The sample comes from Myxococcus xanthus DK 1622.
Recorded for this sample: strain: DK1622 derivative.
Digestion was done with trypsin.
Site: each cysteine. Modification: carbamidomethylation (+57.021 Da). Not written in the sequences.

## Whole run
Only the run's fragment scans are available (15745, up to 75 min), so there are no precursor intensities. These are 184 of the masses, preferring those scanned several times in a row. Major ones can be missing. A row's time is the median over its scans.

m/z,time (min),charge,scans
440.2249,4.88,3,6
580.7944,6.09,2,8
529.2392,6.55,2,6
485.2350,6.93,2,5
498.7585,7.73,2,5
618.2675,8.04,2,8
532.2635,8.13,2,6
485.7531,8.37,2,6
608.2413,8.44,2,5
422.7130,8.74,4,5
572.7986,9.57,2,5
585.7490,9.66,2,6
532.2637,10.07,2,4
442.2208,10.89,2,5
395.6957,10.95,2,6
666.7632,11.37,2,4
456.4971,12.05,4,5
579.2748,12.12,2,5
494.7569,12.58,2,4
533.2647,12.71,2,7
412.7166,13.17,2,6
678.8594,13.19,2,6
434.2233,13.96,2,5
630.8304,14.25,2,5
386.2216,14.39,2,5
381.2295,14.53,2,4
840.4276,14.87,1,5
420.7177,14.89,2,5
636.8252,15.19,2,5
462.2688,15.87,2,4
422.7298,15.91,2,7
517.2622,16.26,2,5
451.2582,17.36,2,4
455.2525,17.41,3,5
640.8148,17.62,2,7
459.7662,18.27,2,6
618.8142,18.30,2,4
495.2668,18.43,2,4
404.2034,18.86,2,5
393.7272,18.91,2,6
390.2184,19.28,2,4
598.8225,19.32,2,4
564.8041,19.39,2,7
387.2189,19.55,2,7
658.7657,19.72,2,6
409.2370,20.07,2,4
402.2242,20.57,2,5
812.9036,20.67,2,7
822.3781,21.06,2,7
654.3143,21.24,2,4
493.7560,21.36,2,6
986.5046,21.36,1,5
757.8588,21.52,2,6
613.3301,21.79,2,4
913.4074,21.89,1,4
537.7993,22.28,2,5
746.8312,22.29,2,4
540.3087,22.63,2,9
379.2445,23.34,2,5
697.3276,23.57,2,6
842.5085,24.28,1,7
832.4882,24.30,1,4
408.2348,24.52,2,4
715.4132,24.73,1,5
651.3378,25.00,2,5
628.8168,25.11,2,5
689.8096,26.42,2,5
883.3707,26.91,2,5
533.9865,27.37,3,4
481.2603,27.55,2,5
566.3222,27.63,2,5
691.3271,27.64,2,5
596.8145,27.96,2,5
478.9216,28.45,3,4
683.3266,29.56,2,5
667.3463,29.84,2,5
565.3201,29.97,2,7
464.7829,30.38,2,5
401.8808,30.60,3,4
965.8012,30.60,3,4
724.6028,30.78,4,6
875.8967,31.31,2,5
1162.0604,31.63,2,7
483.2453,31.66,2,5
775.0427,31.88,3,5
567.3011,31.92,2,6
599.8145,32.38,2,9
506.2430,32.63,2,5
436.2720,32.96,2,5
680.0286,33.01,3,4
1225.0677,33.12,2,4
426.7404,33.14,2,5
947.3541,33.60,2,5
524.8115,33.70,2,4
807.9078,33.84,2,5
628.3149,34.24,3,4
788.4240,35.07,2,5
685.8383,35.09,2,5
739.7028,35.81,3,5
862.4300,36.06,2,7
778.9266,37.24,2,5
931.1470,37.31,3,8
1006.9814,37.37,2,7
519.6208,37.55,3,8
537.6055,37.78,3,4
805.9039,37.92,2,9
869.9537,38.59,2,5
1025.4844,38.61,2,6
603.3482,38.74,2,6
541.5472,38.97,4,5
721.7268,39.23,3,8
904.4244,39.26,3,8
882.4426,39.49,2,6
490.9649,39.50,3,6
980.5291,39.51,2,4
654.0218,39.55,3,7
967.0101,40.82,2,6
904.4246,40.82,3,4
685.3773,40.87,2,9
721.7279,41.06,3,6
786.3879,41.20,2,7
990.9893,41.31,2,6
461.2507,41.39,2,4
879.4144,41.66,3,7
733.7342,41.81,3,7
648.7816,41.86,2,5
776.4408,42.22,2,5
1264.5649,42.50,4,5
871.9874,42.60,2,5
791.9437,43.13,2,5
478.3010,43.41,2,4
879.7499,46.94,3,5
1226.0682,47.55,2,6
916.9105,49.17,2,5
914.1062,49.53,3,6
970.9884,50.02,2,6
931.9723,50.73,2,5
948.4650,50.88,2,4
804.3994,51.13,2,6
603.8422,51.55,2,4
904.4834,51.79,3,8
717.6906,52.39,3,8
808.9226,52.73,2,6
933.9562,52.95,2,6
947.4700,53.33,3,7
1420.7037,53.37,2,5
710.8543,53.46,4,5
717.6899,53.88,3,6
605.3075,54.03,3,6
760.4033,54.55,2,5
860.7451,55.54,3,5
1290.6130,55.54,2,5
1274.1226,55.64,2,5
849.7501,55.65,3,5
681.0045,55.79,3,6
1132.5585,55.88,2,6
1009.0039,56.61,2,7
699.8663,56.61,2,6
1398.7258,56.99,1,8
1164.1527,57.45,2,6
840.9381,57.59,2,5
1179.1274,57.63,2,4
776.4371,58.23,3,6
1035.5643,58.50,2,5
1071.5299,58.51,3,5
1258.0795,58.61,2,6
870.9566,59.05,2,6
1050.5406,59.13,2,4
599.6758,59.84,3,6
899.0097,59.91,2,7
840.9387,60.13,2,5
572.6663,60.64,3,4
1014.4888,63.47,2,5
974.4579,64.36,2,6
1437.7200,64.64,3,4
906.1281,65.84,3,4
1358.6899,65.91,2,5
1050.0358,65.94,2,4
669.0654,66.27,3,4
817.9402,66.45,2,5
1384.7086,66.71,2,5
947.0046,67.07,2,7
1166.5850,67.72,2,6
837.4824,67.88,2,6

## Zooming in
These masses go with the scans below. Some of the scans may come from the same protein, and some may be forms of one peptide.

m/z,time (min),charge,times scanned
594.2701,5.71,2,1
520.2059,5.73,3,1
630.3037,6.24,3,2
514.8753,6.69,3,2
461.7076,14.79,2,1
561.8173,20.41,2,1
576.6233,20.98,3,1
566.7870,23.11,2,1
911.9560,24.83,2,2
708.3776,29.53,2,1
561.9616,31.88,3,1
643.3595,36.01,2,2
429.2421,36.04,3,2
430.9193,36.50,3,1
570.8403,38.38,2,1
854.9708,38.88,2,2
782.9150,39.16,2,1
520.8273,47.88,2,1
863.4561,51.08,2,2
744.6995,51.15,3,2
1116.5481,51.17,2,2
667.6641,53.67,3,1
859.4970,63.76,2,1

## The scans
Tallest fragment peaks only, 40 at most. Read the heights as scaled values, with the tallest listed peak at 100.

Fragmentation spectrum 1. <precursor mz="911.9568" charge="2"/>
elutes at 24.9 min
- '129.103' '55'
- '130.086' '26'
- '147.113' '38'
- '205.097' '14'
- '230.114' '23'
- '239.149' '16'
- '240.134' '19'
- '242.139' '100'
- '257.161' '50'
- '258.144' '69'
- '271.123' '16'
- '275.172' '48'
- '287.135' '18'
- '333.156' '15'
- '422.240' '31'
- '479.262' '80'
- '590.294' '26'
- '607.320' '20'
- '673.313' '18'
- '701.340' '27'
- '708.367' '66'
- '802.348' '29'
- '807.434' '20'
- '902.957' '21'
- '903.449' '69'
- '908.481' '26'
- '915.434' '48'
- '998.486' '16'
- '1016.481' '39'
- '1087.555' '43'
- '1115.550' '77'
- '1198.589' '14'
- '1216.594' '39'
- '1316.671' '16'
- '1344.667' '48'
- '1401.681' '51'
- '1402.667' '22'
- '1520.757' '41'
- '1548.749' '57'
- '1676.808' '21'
Interpreted peaks:
ion	m/z
y1	147.113
y2	275.172
y3	422.240
y4	479.262
y5	607.320
y6	708.367
y7	807.434
y8	908.481
b5	673.313
b6	802.348
b7	915.434
b8	1016.481
b9	1115.550
b10	1216.594
b11	1344.667
b12	1401.681
b12 2+	701.340
b13	1548.749
b14	1676.808
y1-H2O	129.103
y1-NH3	130.086
y2-H2O	257.161
y2-NH3	258.144
y5-NH3	590.294
b2-NH3	271.123
b10-H2O	1198.589
a9	1087.555
a11	1316.671
a13	1520.757
prec-H2O 2+	902.957
prec-NH3 2+	903.449
GF internal	205.097
TQ internal	230.114
TQG internal	287.135
QGF internal	333.156
Peptide: MREQQELTVTQGFQK (very strong, 99%)
From: Membrane protein insertase YidC (yidC, Q1CVG1)

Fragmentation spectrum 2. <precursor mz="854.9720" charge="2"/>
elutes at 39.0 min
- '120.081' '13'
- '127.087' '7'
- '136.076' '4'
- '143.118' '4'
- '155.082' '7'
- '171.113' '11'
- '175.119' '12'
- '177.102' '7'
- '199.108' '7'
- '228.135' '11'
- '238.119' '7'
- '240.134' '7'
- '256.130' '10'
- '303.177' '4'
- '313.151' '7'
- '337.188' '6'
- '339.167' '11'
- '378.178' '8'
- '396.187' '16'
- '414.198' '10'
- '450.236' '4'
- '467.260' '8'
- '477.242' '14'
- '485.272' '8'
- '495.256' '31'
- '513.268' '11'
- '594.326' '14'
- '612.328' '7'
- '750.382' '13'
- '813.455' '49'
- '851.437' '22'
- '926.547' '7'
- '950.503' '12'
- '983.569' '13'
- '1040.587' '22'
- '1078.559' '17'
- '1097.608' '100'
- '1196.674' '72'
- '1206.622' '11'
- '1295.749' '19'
Interpreted peaks:
ion	m/z
y1	175.119
y8	813.455
y9	926.547
y10	983.569
y11	1040.587
y12	1097.608
y13	1196.674
y14	1295.749
b2	155.082
b3	256.130
b4	313.151
b5	414.198
b6	513.268
b7	612.328
b3-H2O	238.119
b5-H2O	396.187
b6-H2O	495.256
b7-H2O	594.326
a2	127.087
a3	228.135
a6	485.272
PT internal	199.108
Peptide: GPTGTVVGGGLPSANVGLR (very strong, 99%)
From: Isocitrate dehydrogenase, NAD-dependent (MXAN_6337, Q1CYR1)
Looks chimeric with: AVGFQQQVTGGFSVGAR, charge 2, m/z 854.94; its peaks: b2 171.113, y3 303.177, y9 851.437, y10 950.503, y11 1078.559, y12 1206.622

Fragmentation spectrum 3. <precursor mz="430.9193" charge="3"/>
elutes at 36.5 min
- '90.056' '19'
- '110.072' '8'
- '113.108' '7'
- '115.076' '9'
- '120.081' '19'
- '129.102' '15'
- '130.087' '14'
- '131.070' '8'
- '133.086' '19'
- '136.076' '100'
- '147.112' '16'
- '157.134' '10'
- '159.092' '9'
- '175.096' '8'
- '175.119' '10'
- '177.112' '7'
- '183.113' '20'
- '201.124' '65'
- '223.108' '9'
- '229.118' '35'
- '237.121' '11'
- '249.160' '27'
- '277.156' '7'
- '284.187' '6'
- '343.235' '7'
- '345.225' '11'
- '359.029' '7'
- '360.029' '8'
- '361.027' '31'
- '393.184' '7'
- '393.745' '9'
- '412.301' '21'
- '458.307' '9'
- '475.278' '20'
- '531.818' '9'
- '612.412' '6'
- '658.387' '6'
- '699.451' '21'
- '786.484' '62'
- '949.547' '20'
Interpreted peaks:
ion	m/z
y1	147.112
y3	343.235
y6	699.451
y7	786.484
y7 2+	393.745
y8	949.547
y8 2+	475.278
y9 2+	531.818
b2	229.118
y1-H2O	129.102
y1-NH3	130.087
a2	201.124
LY-CO internal	249.160
LY internal	277.156
immonium Y	136.076
Peptide: LDLYSSLRPVK (very strong, 99%)
From: Isocitrate dehydrogenase, NAD-dependent (MXAN_6337, Q1CYR1)

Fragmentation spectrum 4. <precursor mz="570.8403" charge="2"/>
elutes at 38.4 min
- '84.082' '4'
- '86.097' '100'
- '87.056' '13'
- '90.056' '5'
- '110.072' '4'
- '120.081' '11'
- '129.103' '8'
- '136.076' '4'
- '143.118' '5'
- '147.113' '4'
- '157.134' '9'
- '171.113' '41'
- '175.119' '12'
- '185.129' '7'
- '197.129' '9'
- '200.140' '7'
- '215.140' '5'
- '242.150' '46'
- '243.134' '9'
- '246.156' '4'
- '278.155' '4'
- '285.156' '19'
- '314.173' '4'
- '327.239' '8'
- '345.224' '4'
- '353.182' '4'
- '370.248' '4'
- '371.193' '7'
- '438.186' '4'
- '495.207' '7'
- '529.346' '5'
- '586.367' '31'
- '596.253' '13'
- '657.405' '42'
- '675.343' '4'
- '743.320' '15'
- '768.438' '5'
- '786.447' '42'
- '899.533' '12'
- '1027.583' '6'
Interpreted peaks:
ion	m/z
y1	175.119
y2	246.156
y3	345.224
y5	529.346
y6	586.367
y7	657.405
y8	786.447
y9	899.533
y11	1027.583
b2	171.113
b3	242.150
y8-H2O	768.438
a2	143.118
AL-CO internal	157.134
AL internal	185.129
LE-CO internal	215.140
LE internal	243.134
ALE internal	314.173
GALE internal	371.193
immonium L/I	86.097
Peptide: LGALEAGALVAR (very strong, 99%)
From: Ig-like domain-containing protein (MXAN_4439, Q1D413)

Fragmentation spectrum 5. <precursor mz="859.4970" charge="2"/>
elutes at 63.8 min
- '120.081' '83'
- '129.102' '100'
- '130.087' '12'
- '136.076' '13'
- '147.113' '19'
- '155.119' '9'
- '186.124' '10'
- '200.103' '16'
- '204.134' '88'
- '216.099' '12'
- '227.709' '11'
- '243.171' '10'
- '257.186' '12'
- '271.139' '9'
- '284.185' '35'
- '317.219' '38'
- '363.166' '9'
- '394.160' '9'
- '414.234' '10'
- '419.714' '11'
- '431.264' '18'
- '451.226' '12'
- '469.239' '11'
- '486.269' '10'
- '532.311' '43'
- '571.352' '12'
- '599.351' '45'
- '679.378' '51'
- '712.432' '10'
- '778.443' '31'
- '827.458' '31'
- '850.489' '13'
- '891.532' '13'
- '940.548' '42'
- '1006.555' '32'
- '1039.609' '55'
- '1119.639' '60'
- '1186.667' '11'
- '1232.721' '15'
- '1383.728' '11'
Interpreted peaks:
ion	m/z
y1	147.113
y2	204.134
y3	317.219
y4	431.264
y5	532.311
y6	679.378
y7	778.443
y8	891.532
y9	1006.555
y10	1119.639
y11	1232.721
b5	486.269
b6	599.351
b7	712.432
b8	827.458
b8 2+	414.234
b9	940.548
b10	1039.609
b11	1186.667
y1-H2O	129.102
y1-NH3	130.087
y2-H2O	186.124
b5-NH3	469.239
a6	571.352
prec-H2O 2+	850.489
AQ internal	200.103
TN internal	216.099
AAQ internal	271.139
FTN internal	363.166
immonium F	120.081
Peptide: KSAAQILDIVFTNIGK (very strong, 99%)
From: DNA-binding protein HU (hup, Q1DCD2)

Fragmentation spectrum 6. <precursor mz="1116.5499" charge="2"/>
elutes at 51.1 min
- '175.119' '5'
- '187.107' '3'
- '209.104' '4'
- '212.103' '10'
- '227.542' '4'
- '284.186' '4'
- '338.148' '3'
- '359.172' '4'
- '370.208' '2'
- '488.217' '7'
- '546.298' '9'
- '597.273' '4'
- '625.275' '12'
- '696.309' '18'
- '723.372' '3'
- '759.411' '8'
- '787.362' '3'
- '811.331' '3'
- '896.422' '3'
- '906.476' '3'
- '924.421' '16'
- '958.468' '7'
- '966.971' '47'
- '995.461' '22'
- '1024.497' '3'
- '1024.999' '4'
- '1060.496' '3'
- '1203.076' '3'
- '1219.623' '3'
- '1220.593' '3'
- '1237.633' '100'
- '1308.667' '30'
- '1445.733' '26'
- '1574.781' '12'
Interpreted peaks:
ion	m/z
y1	175.119
y5	546.298
y8	759.411
y9	906.476
y12	1237.633
y13	1308.667
y14	1445.733
y14 2+	723.372
y15	1574.781
y18 2+	966.971
y19 2+	1024.497
b7	787.362
b8	924.421
b9	995.461
y12-H2O	1219.623
y12-NH3	1220.593
y18-NH3 2+	958.468
a8	896.422
HA internal	209.104
PN internal	212.103
EHA internal	338.148
PNF internal	359.172
PNFE internal	488.217
PNFEH internal	625.275
PNFEHA internal	696.309
y19 2+ isotope	1024.999
Peptide: AIDPNFEHAPSFFGGVGNLSR (very strong, 99%)
From: Membrane protein insertase YidC (yidC, Q1CVG1)

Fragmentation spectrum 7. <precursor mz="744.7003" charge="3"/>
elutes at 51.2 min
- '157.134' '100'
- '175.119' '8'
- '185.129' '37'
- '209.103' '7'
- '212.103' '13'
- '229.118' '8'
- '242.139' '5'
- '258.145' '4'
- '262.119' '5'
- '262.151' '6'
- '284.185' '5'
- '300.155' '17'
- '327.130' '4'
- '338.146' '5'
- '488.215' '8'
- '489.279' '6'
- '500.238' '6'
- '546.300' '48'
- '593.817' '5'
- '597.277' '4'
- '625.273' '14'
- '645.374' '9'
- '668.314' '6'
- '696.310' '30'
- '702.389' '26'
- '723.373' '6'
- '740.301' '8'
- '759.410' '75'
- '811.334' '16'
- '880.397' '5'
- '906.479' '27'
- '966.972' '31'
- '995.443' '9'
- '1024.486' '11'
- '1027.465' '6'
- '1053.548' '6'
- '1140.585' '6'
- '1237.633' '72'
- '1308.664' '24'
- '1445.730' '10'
The same neutral mass as scan 6, at another charge and at about the same time. The peaks in common include that scan's y8, y9, y12, y13, y14, y14 2+, y18 2+ and y19 2+.
Interpreted peaks:
ion	m/z
y1	175.119
y2	262.151
y4	489.279
y5	546.300
y6	645.374
y7	702.389
y8	759.410
y9	906.479
y10	1053.548
y11	1140.585
y12	1237.633
y13	1308.664
y14	1445.730
y14 2+	723.373
y18 2+	966.972
y19 2+	1024.486
b2	185.129
b3	300.155
a2	157.134
HA internal	209.103
PN internal	212.103
ID internal	229.118
NF internal	262.119
DPN internal	327.130
EHA internal	338.146
PNFE internal	488.215
PNFEH internal	625.273
PNFEHA internal	696.310
Peptide: AIDPNFEHAPSFFGGVGNLSR (very strong, 99%)
From: Membrane protein insertase YidC (yidC, Q1CVG1)

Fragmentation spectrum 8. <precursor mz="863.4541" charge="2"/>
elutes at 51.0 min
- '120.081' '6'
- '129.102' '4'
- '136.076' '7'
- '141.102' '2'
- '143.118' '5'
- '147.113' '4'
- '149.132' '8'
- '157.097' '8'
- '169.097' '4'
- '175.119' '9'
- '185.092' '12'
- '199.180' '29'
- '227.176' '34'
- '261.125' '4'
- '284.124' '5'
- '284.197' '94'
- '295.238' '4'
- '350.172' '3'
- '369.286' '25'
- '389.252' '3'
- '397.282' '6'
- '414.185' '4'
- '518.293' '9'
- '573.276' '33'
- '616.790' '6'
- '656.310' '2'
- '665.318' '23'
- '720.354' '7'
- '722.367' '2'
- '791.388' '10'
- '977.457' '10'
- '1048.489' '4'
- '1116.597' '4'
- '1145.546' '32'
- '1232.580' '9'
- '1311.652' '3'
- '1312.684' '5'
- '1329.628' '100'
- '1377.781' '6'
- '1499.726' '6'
Interpreted peaks:
ion	m/z
y1	175.119
y3	389.252
y4	518.293
y6	720.354
y7	791.388
y9	977.457
y10	1048.489
y11	1145.546
y11 2+	573.276
y12	1232.580
y12 2+	616.790
y13	1329.628
y13 2+	665.318
y15	1499.726
b2	227.176
b3	284.197
b4	397.282
y13-H2O 2+	656.310
a2	199.180
a4	369.286
PA-CO internal	141.102
PS-CO internal	157.097
PA internal	169.097
PS internal	185.092
PAD internal	284.124
Peptide: LLGLPSPADAASDELTR (very strong, 99%)
From: Heme ABC exporter, ATP-binding protein CcmA (ccmA, Q1D7B6)

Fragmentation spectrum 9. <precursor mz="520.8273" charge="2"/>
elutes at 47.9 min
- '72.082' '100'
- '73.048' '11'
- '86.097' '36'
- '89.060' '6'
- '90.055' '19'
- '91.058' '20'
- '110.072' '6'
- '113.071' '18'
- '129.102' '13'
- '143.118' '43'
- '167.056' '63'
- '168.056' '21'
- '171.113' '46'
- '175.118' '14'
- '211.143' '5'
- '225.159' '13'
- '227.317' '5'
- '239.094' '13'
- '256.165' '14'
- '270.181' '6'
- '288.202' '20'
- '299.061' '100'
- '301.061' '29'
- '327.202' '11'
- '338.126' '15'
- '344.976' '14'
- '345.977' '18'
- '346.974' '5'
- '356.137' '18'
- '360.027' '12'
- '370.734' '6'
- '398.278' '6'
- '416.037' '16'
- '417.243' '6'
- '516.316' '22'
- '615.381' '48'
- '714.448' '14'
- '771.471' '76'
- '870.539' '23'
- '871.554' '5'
Interpreted peaks:
ion	m/z
y1	175.118
y2	288.202
y3	417.243
y4	516.316
y5	615.381
y6	714.448
y7	771.471
y8	870.539
b2	171.113
b3	270.181
b4	327.202
a2	143.118
VGV internal	256.165
immonium V	72.082
immonium L/I	86.097
Peptide: GLVGVVVELR (very strong, 99%)
From: Ig-like domain-containing protein (MXAN_4439, Q1D413)

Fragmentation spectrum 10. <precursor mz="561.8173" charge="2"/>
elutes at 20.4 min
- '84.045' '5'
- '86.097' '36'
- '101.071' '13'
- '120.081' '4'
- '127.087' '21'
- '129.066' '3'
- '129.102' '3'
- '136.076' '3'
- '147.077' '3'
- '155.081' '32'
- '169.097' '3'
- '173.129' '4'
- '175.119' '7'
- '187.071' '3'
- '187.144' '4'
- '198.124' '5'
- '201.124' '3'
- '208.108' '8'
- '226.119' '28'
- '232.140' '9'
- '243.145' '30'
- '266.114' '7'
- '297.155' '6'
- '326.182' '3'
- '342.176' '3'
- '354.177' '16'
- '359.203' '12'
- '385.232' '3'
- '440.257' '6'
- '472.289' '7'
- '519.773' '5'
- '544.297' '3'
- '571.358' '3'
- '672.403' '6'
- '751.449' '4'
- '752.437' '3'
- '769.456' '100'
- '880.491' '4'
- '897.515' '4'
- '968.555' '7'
Interpreted peaks:
ion	m/z
y1	175.119
y3	359.203
y4	472.289
y5	571.358
y6	672.403
y7	769.456
y7 2+	385.232
y8	897.515
y9	968.555
b2	155.081
b3	226.119
b4	354.177
y3-NH3	342.176
y7-H2O	751.449
y8-NH3	880.491
y8-H2O 2+	440.257
b3-H2O	208.108
a2	127.087
a3	198.124
a4	326.182
PA internal	169.097
TV-CO internal	173.129
TV internal	201.124
PAQ internal	297.155
immonium Q-NH3	84.045
immonium L/I	86.097
immonium Q	101.071
Peptide: GPAQPTVLPSR (very strong, 99%)
From: Ig-like domain-containing protein (MXAN_4439, Q1D413)

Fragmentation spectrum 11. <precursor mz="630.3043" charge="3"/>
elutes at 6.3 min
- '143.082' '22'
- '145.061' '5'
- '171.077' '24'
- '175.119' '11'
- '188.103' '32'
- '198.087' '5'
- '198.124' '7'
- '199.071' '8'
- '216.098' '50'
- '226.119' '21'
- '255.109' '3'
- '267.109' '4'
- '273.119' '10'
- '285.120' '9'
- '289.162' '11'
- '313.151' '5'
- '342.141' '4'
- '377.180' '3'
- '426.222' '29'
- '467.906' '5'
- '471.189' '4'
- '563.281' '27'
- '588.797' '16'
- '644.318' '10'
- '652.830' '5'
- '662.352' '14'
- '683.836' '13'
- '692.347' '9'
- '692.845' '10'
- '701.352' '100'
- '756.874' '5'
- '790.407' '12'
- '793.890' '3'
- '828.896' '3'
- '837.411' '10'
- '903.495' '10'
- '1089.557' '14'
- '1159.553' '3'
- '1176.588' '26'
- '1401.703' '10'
Interpreted peaks:
ion	m/z
y1	175.119
y2	289.162
y3	426.222
y4	563.281
y5	662.352
y6	790.407
y7	903.495
y9	1089.557
y10	1176.588
y10 2+	588.797
y11 2+	652.830
y12	1401.703
y12 2+	701.352
y14 2+	793.890
y15 2+	837.411
b2	216.098
y10-NH3	1159.553
y11-NH3 2+	644.318
y12-H2O 2+	692.347
y12-NH3 2+	692.845
y13-NH3 2+	756.874
y15-NH3 2+	828.896
b2-H2O	198.087
b2-NH3	199.071
b3-H2O	285.120
b4-H2O	342.141
b5-NH3	471.189
a2	188.103
SG internal	145.061
QP-CO internal	198.124
QP internal	226.119
SGQ-H2O internal	255.109
SGQ internal	273.119
PQS internal	313.151
Peptide: NTSGQPQSGELQVHHNR (very strong, 99%)
From: Membrane protein insertase YidC (yidC, Q1CVG1)

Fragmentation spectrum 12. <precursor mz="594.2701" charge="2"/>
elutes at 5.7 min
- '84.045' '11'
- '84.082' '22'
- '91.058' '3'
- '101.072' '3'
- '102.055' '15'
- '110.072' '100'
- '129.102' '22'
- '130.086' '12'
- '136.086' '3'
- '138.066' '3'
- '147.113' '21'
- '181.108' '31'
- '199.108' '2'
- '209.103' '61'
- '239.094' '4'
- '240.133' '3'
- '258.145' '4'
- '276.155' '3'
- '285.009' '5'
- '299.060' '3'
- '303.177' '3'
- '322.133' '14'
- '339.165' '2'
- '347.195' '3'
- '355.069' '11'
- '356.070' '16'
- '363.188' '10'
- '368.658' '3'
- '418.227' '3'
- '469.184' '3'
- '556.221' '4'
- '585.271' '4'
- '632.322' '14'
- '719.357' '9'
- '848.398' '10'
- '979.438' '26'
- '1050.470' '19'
Interpreted peaks:
ion	m/z
y1	147.113
y2	276.155
y3	363.188
y6	632.322
y7	719.357
y8	848.398
y9	979.438
y10	1050.470
b2	209.103
b4	469.184
b5	556.221
y1-H2O	129.102
y1-NH3	130.086
y2-H2O	258.145
b3-H2O	322.133
b7-H2O 2+	368.658
a2	181.108
prec-H2O 2+	585.271
PT internal	199.108
immonium E-H2O	84.045
immonium K-NH3	84.082
immonium E	102.055
immonium H	110.072
Peptide: HAMESPTASEK (very strong, 99%)
From: Ig-like domain-containing protein (MXAN_4439, Q1D413)

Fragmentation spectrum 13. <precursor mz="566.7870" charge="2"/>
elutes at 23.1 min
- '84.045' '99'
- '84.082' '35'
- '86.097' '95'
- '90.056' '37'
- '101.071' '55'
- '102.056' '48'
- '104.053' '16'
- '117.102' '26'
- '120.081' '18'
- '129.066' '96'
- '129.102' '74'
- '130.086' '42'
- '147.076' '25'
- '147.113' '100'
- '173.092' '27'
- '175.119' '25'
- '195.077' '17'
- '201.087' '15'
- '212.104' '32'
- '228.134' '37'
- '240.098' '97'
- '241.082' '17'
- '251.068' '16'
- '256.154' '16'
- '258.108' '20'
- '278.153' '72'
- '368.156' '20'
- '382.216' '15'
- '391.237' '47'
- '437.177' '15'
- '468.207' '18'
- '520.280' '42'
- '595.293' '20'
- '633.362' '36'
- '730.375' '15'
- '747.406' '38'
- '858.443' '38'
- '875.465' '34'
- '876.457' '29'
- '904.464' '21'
Interpreted peaks:
ion	m/z
y1	147.113
y2	278.153
y3	391.237
y4	520.280
y5	633.362
y6	747.406
y7	875.465
b2	258.108
y1-H2O	129.102
y1-NH3	130.086
y6-NH3	730.375
y7-NH3	858.443
b2-H2O	240.098
b2-NH3	241.082
b3-H2O	368.156
a1	102.056
NL internal	228.134
immonium E-H2O	84.045
immonium K-NH3	84.082
immonium L/I	86.097
immonium Q	101.071
immonium M	104.053
Peptide: EQQNLEIMK (very strong, 99%)
From: Membrane protein insertase YidC (yidC, Q1CVG1)

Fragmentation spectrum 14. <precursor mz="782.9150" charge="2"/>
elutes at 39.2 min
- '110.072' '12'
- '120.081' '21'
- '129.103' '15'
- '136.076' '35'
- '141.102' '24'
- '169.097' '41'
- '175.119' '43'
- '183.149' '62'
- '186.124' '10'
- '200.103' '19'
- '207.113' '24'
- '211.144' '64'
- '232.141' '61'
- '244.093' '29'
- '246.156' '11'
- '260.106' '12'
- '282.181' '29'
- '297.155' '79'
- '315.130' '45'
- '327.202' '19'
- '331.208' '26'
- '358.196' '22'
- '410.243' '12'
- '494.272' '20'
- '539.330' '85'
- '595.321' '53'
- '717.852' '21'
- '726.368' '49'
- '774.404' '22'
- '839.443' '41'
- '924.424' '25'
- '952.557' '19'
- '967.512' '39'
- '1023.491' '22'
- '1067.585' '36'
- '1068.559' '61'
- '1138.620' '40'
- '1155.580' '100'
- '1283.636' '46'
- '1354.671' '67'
Interpreted peaks:
ion	m/z
y1	175.119
y2	232.141
y3	331.208
y4	494.272
y5	595.321
y7	839.443
y8	967.512
y9	1068.559
y10	1155.580
y11	1283.636
y12	1354.671
b2	211.144
b3	282.181
b4	410.243
y13-NH3 2+	717.852
a2	183.149
prec-NH3 2+	774.404
PA-CO internal	141.102
PA internal	169.097
AQ internal	200.103
QM internal	260.106
PAQ internal	297.155
immonium Y	136.076
Peptide: LPAQSTQMLTYVGR (very strong, 99%)
From: Ig-like domain-containing protein (MXAN_4439, Q1D413)

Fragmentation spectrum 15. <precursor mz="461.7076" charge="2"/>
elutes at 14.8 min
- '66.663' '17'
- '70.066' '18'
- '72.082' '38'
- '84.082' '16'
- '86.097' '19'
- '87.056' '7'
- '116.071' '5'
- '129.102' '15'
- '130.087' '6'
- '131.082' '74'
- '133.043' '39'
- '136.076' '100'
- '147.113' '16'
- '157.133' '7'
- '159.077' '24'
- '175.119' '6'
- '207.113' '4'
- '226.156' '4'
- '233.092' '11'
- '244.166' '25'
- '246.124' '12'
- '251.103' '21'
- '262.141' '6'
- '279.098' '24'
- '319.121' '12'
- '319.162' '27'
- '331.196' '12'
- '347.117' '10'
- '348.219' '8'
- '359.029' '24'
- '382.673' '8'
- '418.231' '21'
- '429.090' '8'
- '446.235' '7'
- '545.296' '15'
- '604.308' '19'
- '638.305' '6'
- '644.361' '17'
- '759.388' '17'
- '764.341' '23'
Interpreted peaks:
ion	m/z
y1	147.113
y2	262.141
y3	319.162
y4	418.231
y5	604.308
y6	764.341
y6 2+	382.673
b2	159.077
y1-H2O	129.102
y1-NH3	130.087
a2	131.082
immonium V	72.082
immonium K-NH3	84.082
immonium C(cam)	133.043
Peptide: SACWVGDK (very strong, 99%)
From: Membrane protein insertase YidC (yidC, Q1CVG1)
Looks chimeric with: YDVVDSPK, charge 2, m/z 461.73; its peaks: y2 244.166, b2 279.098, y3 331.196, y5 545.296, y6 644.361, y7 759.388

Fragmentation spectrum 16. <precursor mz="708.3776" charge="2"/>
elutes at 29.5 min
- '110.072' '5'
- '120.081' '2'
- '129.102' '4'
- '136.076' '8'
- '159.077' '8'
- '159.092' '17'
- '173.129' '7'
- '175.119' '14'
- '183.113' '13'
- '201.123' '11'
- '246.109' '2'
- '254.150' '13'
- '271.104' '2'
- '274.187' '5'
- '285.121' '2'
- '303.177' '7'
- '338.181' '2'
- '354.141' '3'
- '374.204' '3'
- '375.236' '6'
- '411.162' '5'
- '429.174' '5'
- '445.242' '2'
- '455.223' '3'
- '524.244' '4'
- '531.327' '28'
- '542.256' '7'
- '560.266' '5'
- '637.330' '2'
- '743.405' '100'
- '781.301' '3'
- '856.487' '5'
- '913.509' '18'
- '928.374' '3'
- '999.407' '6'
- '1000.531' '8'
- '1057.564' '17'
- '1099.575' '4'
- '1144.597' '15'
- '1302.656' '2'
Interpreted peaks:
ion	m/z
y1	175.119
y2	274.187
y3	375.236
y5	531.327
y7	743.405
y8	856.487
y9	913.509
y10	1000.531
y11	1057.564
y12	1144.597
y14	1302.656
b2	201.123
b7	560.266
b2-H2O	183.113
b3-H2O	254.150
b7-H2O	542.256
a2	173.129
SA internal	159.077
SAS internal	246.109
Peptide: LSASGSGIPDGVTVR (very strong, 99%)
From: Ig-like domain-containing protein (MXAN_4439, Q1D413)

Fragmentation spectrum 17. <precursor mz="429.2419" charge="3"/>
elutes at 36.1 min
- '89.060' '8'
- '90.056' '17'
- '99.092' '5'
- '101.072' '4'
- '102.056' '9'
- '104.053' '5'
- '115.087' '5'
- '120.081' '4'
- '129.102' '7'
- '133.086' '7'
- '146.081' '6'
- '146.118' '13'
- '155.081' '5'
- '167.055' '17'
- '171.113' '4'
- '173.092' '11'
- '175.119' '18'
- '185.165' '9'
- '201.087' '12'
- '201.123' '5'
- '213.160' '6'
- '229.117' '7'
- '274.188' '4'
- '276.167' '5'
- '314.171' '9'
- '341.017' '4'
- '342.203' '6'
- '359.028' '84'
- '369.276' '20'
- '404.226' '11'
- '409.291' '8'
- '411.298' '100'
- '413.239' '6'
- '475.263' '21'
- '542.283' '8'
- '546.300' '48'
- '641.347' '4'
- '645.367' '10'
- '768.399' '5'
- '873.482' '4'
Interpreted peaks:
ion	m/z
y1	175.119
y2	276.167
y3	404.226
y4	475.263
y5	546.300
y6	645.367
y8	873.482
b2	201.087
b3	314.171
b4	413.239
b5	542.283
b6	641.347
a2	173.092
ELV internal	342.203
immonium Q	101.072
immonium E	102.056
Peptide: AELVEVVAAQTR (very strong, 99%)
From: DNA-binding protein HU (hup, Q1DCD2)

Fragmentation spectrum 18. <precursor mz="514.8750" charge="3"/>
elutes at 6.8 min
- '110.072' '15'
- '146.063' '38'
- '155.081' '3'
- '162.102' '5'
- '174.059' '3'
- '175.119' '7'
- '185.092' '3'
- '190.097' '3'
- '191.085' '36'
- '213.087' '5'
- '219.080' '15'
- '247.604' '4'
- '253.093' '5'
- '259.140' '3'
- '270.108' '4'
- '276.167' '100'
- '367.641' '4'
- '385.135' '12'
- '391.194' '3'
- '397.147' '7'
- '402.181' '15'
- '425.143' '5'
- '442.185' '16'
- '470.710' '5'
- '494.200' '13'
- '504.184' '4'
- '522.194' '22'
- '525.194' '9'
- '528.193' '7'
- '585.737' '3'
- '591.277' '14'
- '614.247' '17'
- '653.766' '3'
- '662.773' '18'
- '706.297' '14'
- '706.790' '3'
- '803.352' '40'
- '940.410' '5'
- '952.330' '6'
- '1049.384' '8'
Interpreted peaks:
ion	m/z
y1	175.119
y2	276.167
y3	391.194
y5	591.277
y6	706.297
y7	803.352
y7 2+	402.181
y8	940.410
y8 2+	470.710
y10 2+	585.737
y11 2+	614.247
y12 2+	662.773
y12 3+	442.185
b2	219.080
y2-NH3	259.140
y12-H2O 2+	653.766
a2	191.085
PG internal	155.081
SP internal	185.092
PD internal	213.087
DH internal	253.093
PGD internal	270.108
PGDD internal	385.135
GDDH internal	425.143
PGDDH internal	522.194
PDAED internal	528.193
immonium H	110.072
Peptide: MSPGDDHPDAEDTR (very strong, 99%)
From: Membrane protein insertase YidC (yidC, Q1CVG1)

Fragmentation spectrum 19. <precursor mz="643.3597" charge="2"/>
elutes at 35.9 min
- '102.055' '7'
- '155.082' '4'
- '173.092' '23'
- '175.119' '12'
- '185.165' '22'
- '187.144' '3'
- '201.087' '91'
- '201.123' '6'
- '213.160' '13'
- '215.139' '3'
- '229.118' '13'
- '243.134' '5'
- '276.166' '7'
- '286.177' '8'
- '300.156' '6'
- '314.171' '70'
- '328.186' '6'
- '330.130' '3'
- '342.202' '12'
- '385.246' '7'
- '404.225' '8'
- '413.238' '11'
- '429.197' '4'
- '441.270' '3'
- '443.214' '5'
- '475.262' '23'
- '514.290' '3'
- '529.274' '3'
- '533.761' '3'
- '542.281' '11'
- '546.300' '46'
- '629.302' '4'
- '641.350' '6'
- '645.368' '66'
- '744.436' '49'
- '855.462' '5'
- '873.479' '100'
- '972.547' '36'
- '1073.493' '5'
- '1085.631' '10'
Same neutral mass as scan 17, in a different charge state and at about the same time. Shared peaks include scan 17's b6, y1, y2, y3, y4, y5, y6 and y8.
Interpreted peaks:
ion	m/z
y1	175.119
y2	276.166
y3	404.225
y4	475.262
y5	546.300
y6	645.368
y7	744.436
y8	873.479
y9	972.547
y10	1085.631
b2	201.087
b3	314.171
b4	413.238
b5	542.281
b6	641.350
y5-NH3	529.274
y8-H2O	855.462
a2	173.092
a3	286.177
a4	385.246
a5	514.290
LV-CO internal	185.165
VE-CO internal	201.123
LV internal	213.160
EL-CO internal	215.139
VE internal	229.118
EL internal	243.134
VEV internal	328.186
ELV internal	342.202
LVEV internal	441.270
immonium E	102.055
Peptide: AELVEVVAAQTR (very strong, 99%)
From: DNA-binding protein HU (hup, Q1DCD2)

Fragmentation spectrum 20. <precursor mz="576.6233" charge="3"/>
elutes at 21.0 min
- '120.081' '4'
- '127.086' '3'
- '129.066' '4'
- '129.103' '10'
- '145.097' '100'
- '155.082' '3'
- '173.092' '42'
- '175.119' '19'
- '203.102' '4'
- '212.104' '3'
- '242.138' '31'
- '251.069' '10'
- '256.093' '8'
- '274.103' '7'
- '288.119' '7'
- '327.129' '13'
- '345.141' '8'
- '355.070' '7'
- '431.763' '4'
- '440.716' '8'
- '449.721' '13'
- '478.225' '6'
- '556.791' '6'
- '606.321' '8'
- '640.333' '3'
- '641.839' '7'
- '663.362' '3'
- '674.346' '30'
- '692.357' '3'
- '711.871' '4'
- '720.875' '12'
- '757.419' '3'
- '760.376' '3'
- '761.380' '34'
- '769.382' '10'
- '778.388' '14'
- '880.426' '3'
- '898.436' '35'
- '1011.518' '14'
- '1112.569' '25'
Interpreted peaks:
ion	m/z
y1	175.119
y4	478.225
y6	674.346
y7	761.380
y8	898.436
y8 2+	449.721
y9	1011.518
y10	1112.569
y10 2+	556.791
y11 2+	606.321
y12 2+	641.839
y14 2+	720.875
y15 2+	778.388
b2	173.092
b3	288.119
b4	345.141
y8-H2O	880.426
y8-H2O 2+	440.716
y14-H2O 2+	711.871
y15-H2O 2+	769.382
b2-H2O	155.082
b4-H2O	327.129
a2	145.097
DGT-H2O internal	256.093
DGT internal	274.103
Peptide: TADGTAVTLHSPVSSER (very strong, 99%)
From: Ig-like domain-containing protein (MXAN_4439, Q1D413)

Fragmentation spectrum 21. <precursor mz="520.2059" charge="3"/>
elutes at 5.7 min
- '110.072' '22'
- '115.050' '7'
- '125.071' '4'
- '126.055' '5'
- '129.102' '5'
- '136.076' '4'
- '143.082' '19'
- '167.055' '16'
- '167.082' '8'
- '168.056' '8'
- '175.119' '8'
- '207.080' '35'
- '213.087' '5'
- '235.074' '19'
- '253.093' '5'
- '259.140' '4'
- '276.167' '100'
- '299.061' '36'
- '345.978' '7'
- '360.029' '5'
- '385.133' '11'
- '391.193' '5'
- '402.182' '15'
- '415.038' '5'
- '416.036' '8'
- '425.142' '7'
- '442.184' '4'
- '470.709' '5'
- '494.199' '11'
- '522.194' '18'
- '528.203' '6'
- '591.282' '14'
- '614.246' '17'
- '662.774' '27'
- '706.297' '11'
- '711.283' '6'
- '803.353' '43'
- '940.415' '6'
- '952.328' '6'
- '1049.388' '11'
Against scan 18, this peptide measures about 15.99 Da heavier. Recurring here: scan 18's y6, y7, y7 2+, y8, y8 2+, y11 2+, y12 2+ and y12 3+. Moved by the same mass: that scan's b2 to 235.074.
Interpreted peaks:
ion	m/z
y1	175.119
y2	276.167
y3	391.193
y5	591.282
y6	706.297
y7	803.353
y7 2+	402.182
y8	940.415
y8 2+	470.709
y11 2+	614.246
y12 2+	662.774
y12 3+	442.184
b2	235.074
y2-NH3	259.140
a2	207.080
PD internal	213.087
DH internal	253.093
PGDD internal	385.133
GDDH internal	425.142
PGDDH internal	522.194
immonium H	110.072
Peptide: M(ox)SPGDDHPDAEDTR (very strong, 99%)
From: Membrane protein insertase YidC (yidC, Q1CVG1)

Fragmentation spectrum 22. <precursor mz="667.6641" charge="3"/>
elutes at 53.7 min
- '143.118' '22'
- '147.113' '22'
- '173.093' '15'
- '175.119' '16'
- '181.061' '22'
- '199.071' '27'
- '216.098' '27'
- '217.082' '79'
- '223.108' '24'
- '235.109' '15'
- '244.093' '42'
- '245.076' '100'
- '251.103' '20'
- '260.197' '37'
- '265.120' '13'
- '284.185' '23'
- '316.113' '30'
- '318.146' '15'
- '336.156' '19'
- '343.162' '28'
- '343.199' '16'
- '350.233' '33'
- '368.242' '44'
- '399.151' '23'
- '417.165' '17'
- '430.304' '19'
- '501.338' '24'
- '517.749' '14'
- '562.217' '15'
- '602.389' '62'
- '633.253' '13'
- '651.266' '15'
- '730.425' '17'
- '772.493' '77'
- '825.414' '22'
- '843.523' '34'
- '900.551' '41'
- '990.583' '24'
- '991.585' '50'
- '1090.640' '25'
Interpreted peaks:
ion	m/z
y1	147.113
y2	260.197
y4	430.304
y5	501.338
y6	602.389
y8	772.493
y9	843.523
y10	900.551
b2	245.076
b3	316.113
b4	417.165
b6	651.266
b4-H2O	399.151
b5-H2O	562.217
b6-H2O	633.253
a2	217.082
AT internal	173.093
YA internal	235.109
TY internal	265.120
ATY-H2O internal	318.146
ATY internal	336.156
AGLT internal	343.199
Peptide: DEATYAFSSEGAGLTAAVLK (very strong, 99%)
From: Membrane protein insertase YidC (yidC, Q1CVG1)

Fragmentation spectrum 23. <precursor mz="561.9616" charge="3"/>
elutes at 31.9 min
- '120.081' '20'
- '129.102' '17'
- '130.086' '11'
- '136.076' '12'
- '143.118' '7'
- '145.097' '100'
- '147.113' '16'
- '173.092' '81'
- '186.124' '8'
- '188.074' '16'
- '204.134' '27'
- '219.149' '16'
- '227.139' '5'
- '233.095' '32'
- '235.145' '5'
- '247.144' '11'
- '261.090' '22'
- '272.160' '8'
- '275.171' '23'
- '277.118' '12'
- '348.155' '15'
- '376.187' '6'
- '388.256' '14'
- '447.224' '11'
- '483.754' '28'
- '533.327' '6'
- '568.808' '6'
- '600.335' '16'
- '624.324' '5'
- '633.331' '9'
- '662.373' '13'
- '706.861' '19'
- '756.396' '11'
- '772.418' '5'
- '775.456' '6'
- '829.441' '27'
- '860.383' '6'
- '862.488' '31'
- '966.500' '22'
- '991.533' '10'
Interpreted peaks:
ion	m/z
y1	147.113
y2	204.134
y3	275.171
y4	388.256
y6	600.335
y8	772.418
y9	829.441
y10	966.500
y10 2+	483.754
y12 2+	568.808
y13 2+	633.331
y14 2+	706.861
y15 2+	756.396
b2	173.092
b3	272.160
y1-H2O	129.102
y1-NH3	130.086
y2-H2O	186.124
y13-H2O 2+	624.324
a2	145.097
VF-CO internal	219.149
VF internal	247.144
FE internal	277.118
FEA internal	348.155
VFE internal	376.187
AVFE internal	447.224
immonium F	120.081
Peptide: TAVFEAVHGTAPDIAGK (very strong, 99%)
From: Isocitrate dehydrogenase, NAD-dependent (MXAN_6337, Q1CYR1)
Looks chimeric with: MESLESSLVK, charge 2, m/z 561.79; its peaks: b2 261.090, y5 533.327, y6 662.373, y7 775.456, y8 862.488, y9 991.533

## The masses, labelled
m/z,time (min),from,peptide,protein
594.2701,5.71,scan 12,HAMESPTASEK,Ig-like domain-containing protein (Q1D413)
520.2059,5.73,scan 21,M(ox)SPGDDHPDAEDTR,yidC
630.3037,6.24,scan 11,NTSGQPQSGELQVHHNR,yidC
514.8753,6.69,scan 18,MSPGDDHPDAEDTR,yidC
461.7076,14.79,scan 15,SACWVGDK,yidC
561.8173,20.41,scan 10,GPAQPTVLPSR,Ig-like domain-containing protein (Q1D413)
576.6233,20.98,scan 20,TADGTAVTLHSPVSSER,Ig-like domain-containing protein (Q1D413)
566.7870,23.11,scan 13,EQQNLEIMK,yidC
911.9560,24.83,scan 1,MREQQELTVTQGFQK,yidC
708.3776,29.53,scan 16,LSASGSGIPDGVTVR,Ig-like domain-containing protein (Q1D413)
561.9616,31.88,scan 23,TAVFEAVHGTAPDIAGK,"Isocitrate dehydrogenase, NAD-dependent (Q1CYR1)"
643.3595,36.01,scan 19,AELVEVVAAQTR,hup
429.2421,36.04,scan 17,AELVEVVAAQTR,hup
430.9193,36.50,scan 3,LDLYSSLRPVK,"Isocitrate dehydrogenase, NAD-dependent (Q1CYR1)"
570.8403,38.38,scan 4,LGALEAGALVAR,Ig-like domain-containing protein (Q1D413)
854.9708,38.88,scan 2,GPTGTVVGGGLPSANVGLR,"Isocitrate dehydrogenase, NAD-dependent (Q1CYR1)"
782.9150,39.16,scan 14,LPAQSTQMLTYVGR,Ig-like domain-containing protein (Q1D413)
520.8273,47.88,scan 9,GLVGVVVELR,Ig-like domain-containing protein (Q1D413)
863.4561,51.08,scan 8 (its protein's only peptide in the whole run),LLGLPSPADAASDELTR,ccmA (rests on one peptide)
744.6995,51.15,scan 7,AIDPNFEHAPSFFGGVGNLSR,yidC
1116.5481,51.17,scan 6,AIDPNFEHAPSFFGGVGNLSR,yidC
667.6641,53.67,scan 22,DEATYAFSSEGAGLTAAVLK,yidC
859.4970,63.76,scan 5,KSAAQILDIVFTNIGK,hup

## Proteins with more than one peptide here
- Scans 1, 6, 7, 11, 13, 15, 18, 21 and 22: 7 peptides of Membrane protein insertase YidC (yidC, Q1CVG1). These scans cover residues 92-111, 115-129, 215-260, 264-277 and 447-455 of its 603 residues.
- Scans 2, 3 and 23: 3 peptides of Isocitrate dehydrogenase, NAD-dependent (MXAN_6337, Q1CYR1). These scans cover residues 70-88, 91-101 and 255-271 of its 334 residues.
- Scans 4, 9, 10, 12, 14, 16 and 20: 7 peptides of Ig-like domain-containing protein (MXAN_4439, Q1D413). These scans cover residues 457-467, 606-637, 788-799, 891-911 and 960-973 of its 1031 residues.
- Scans 5, 17 and 19: 2 peptides of DNA-binding protein HU (hup, Q1DCD2). These scans cover residues 4-15 and 19-34 of its 89 residues.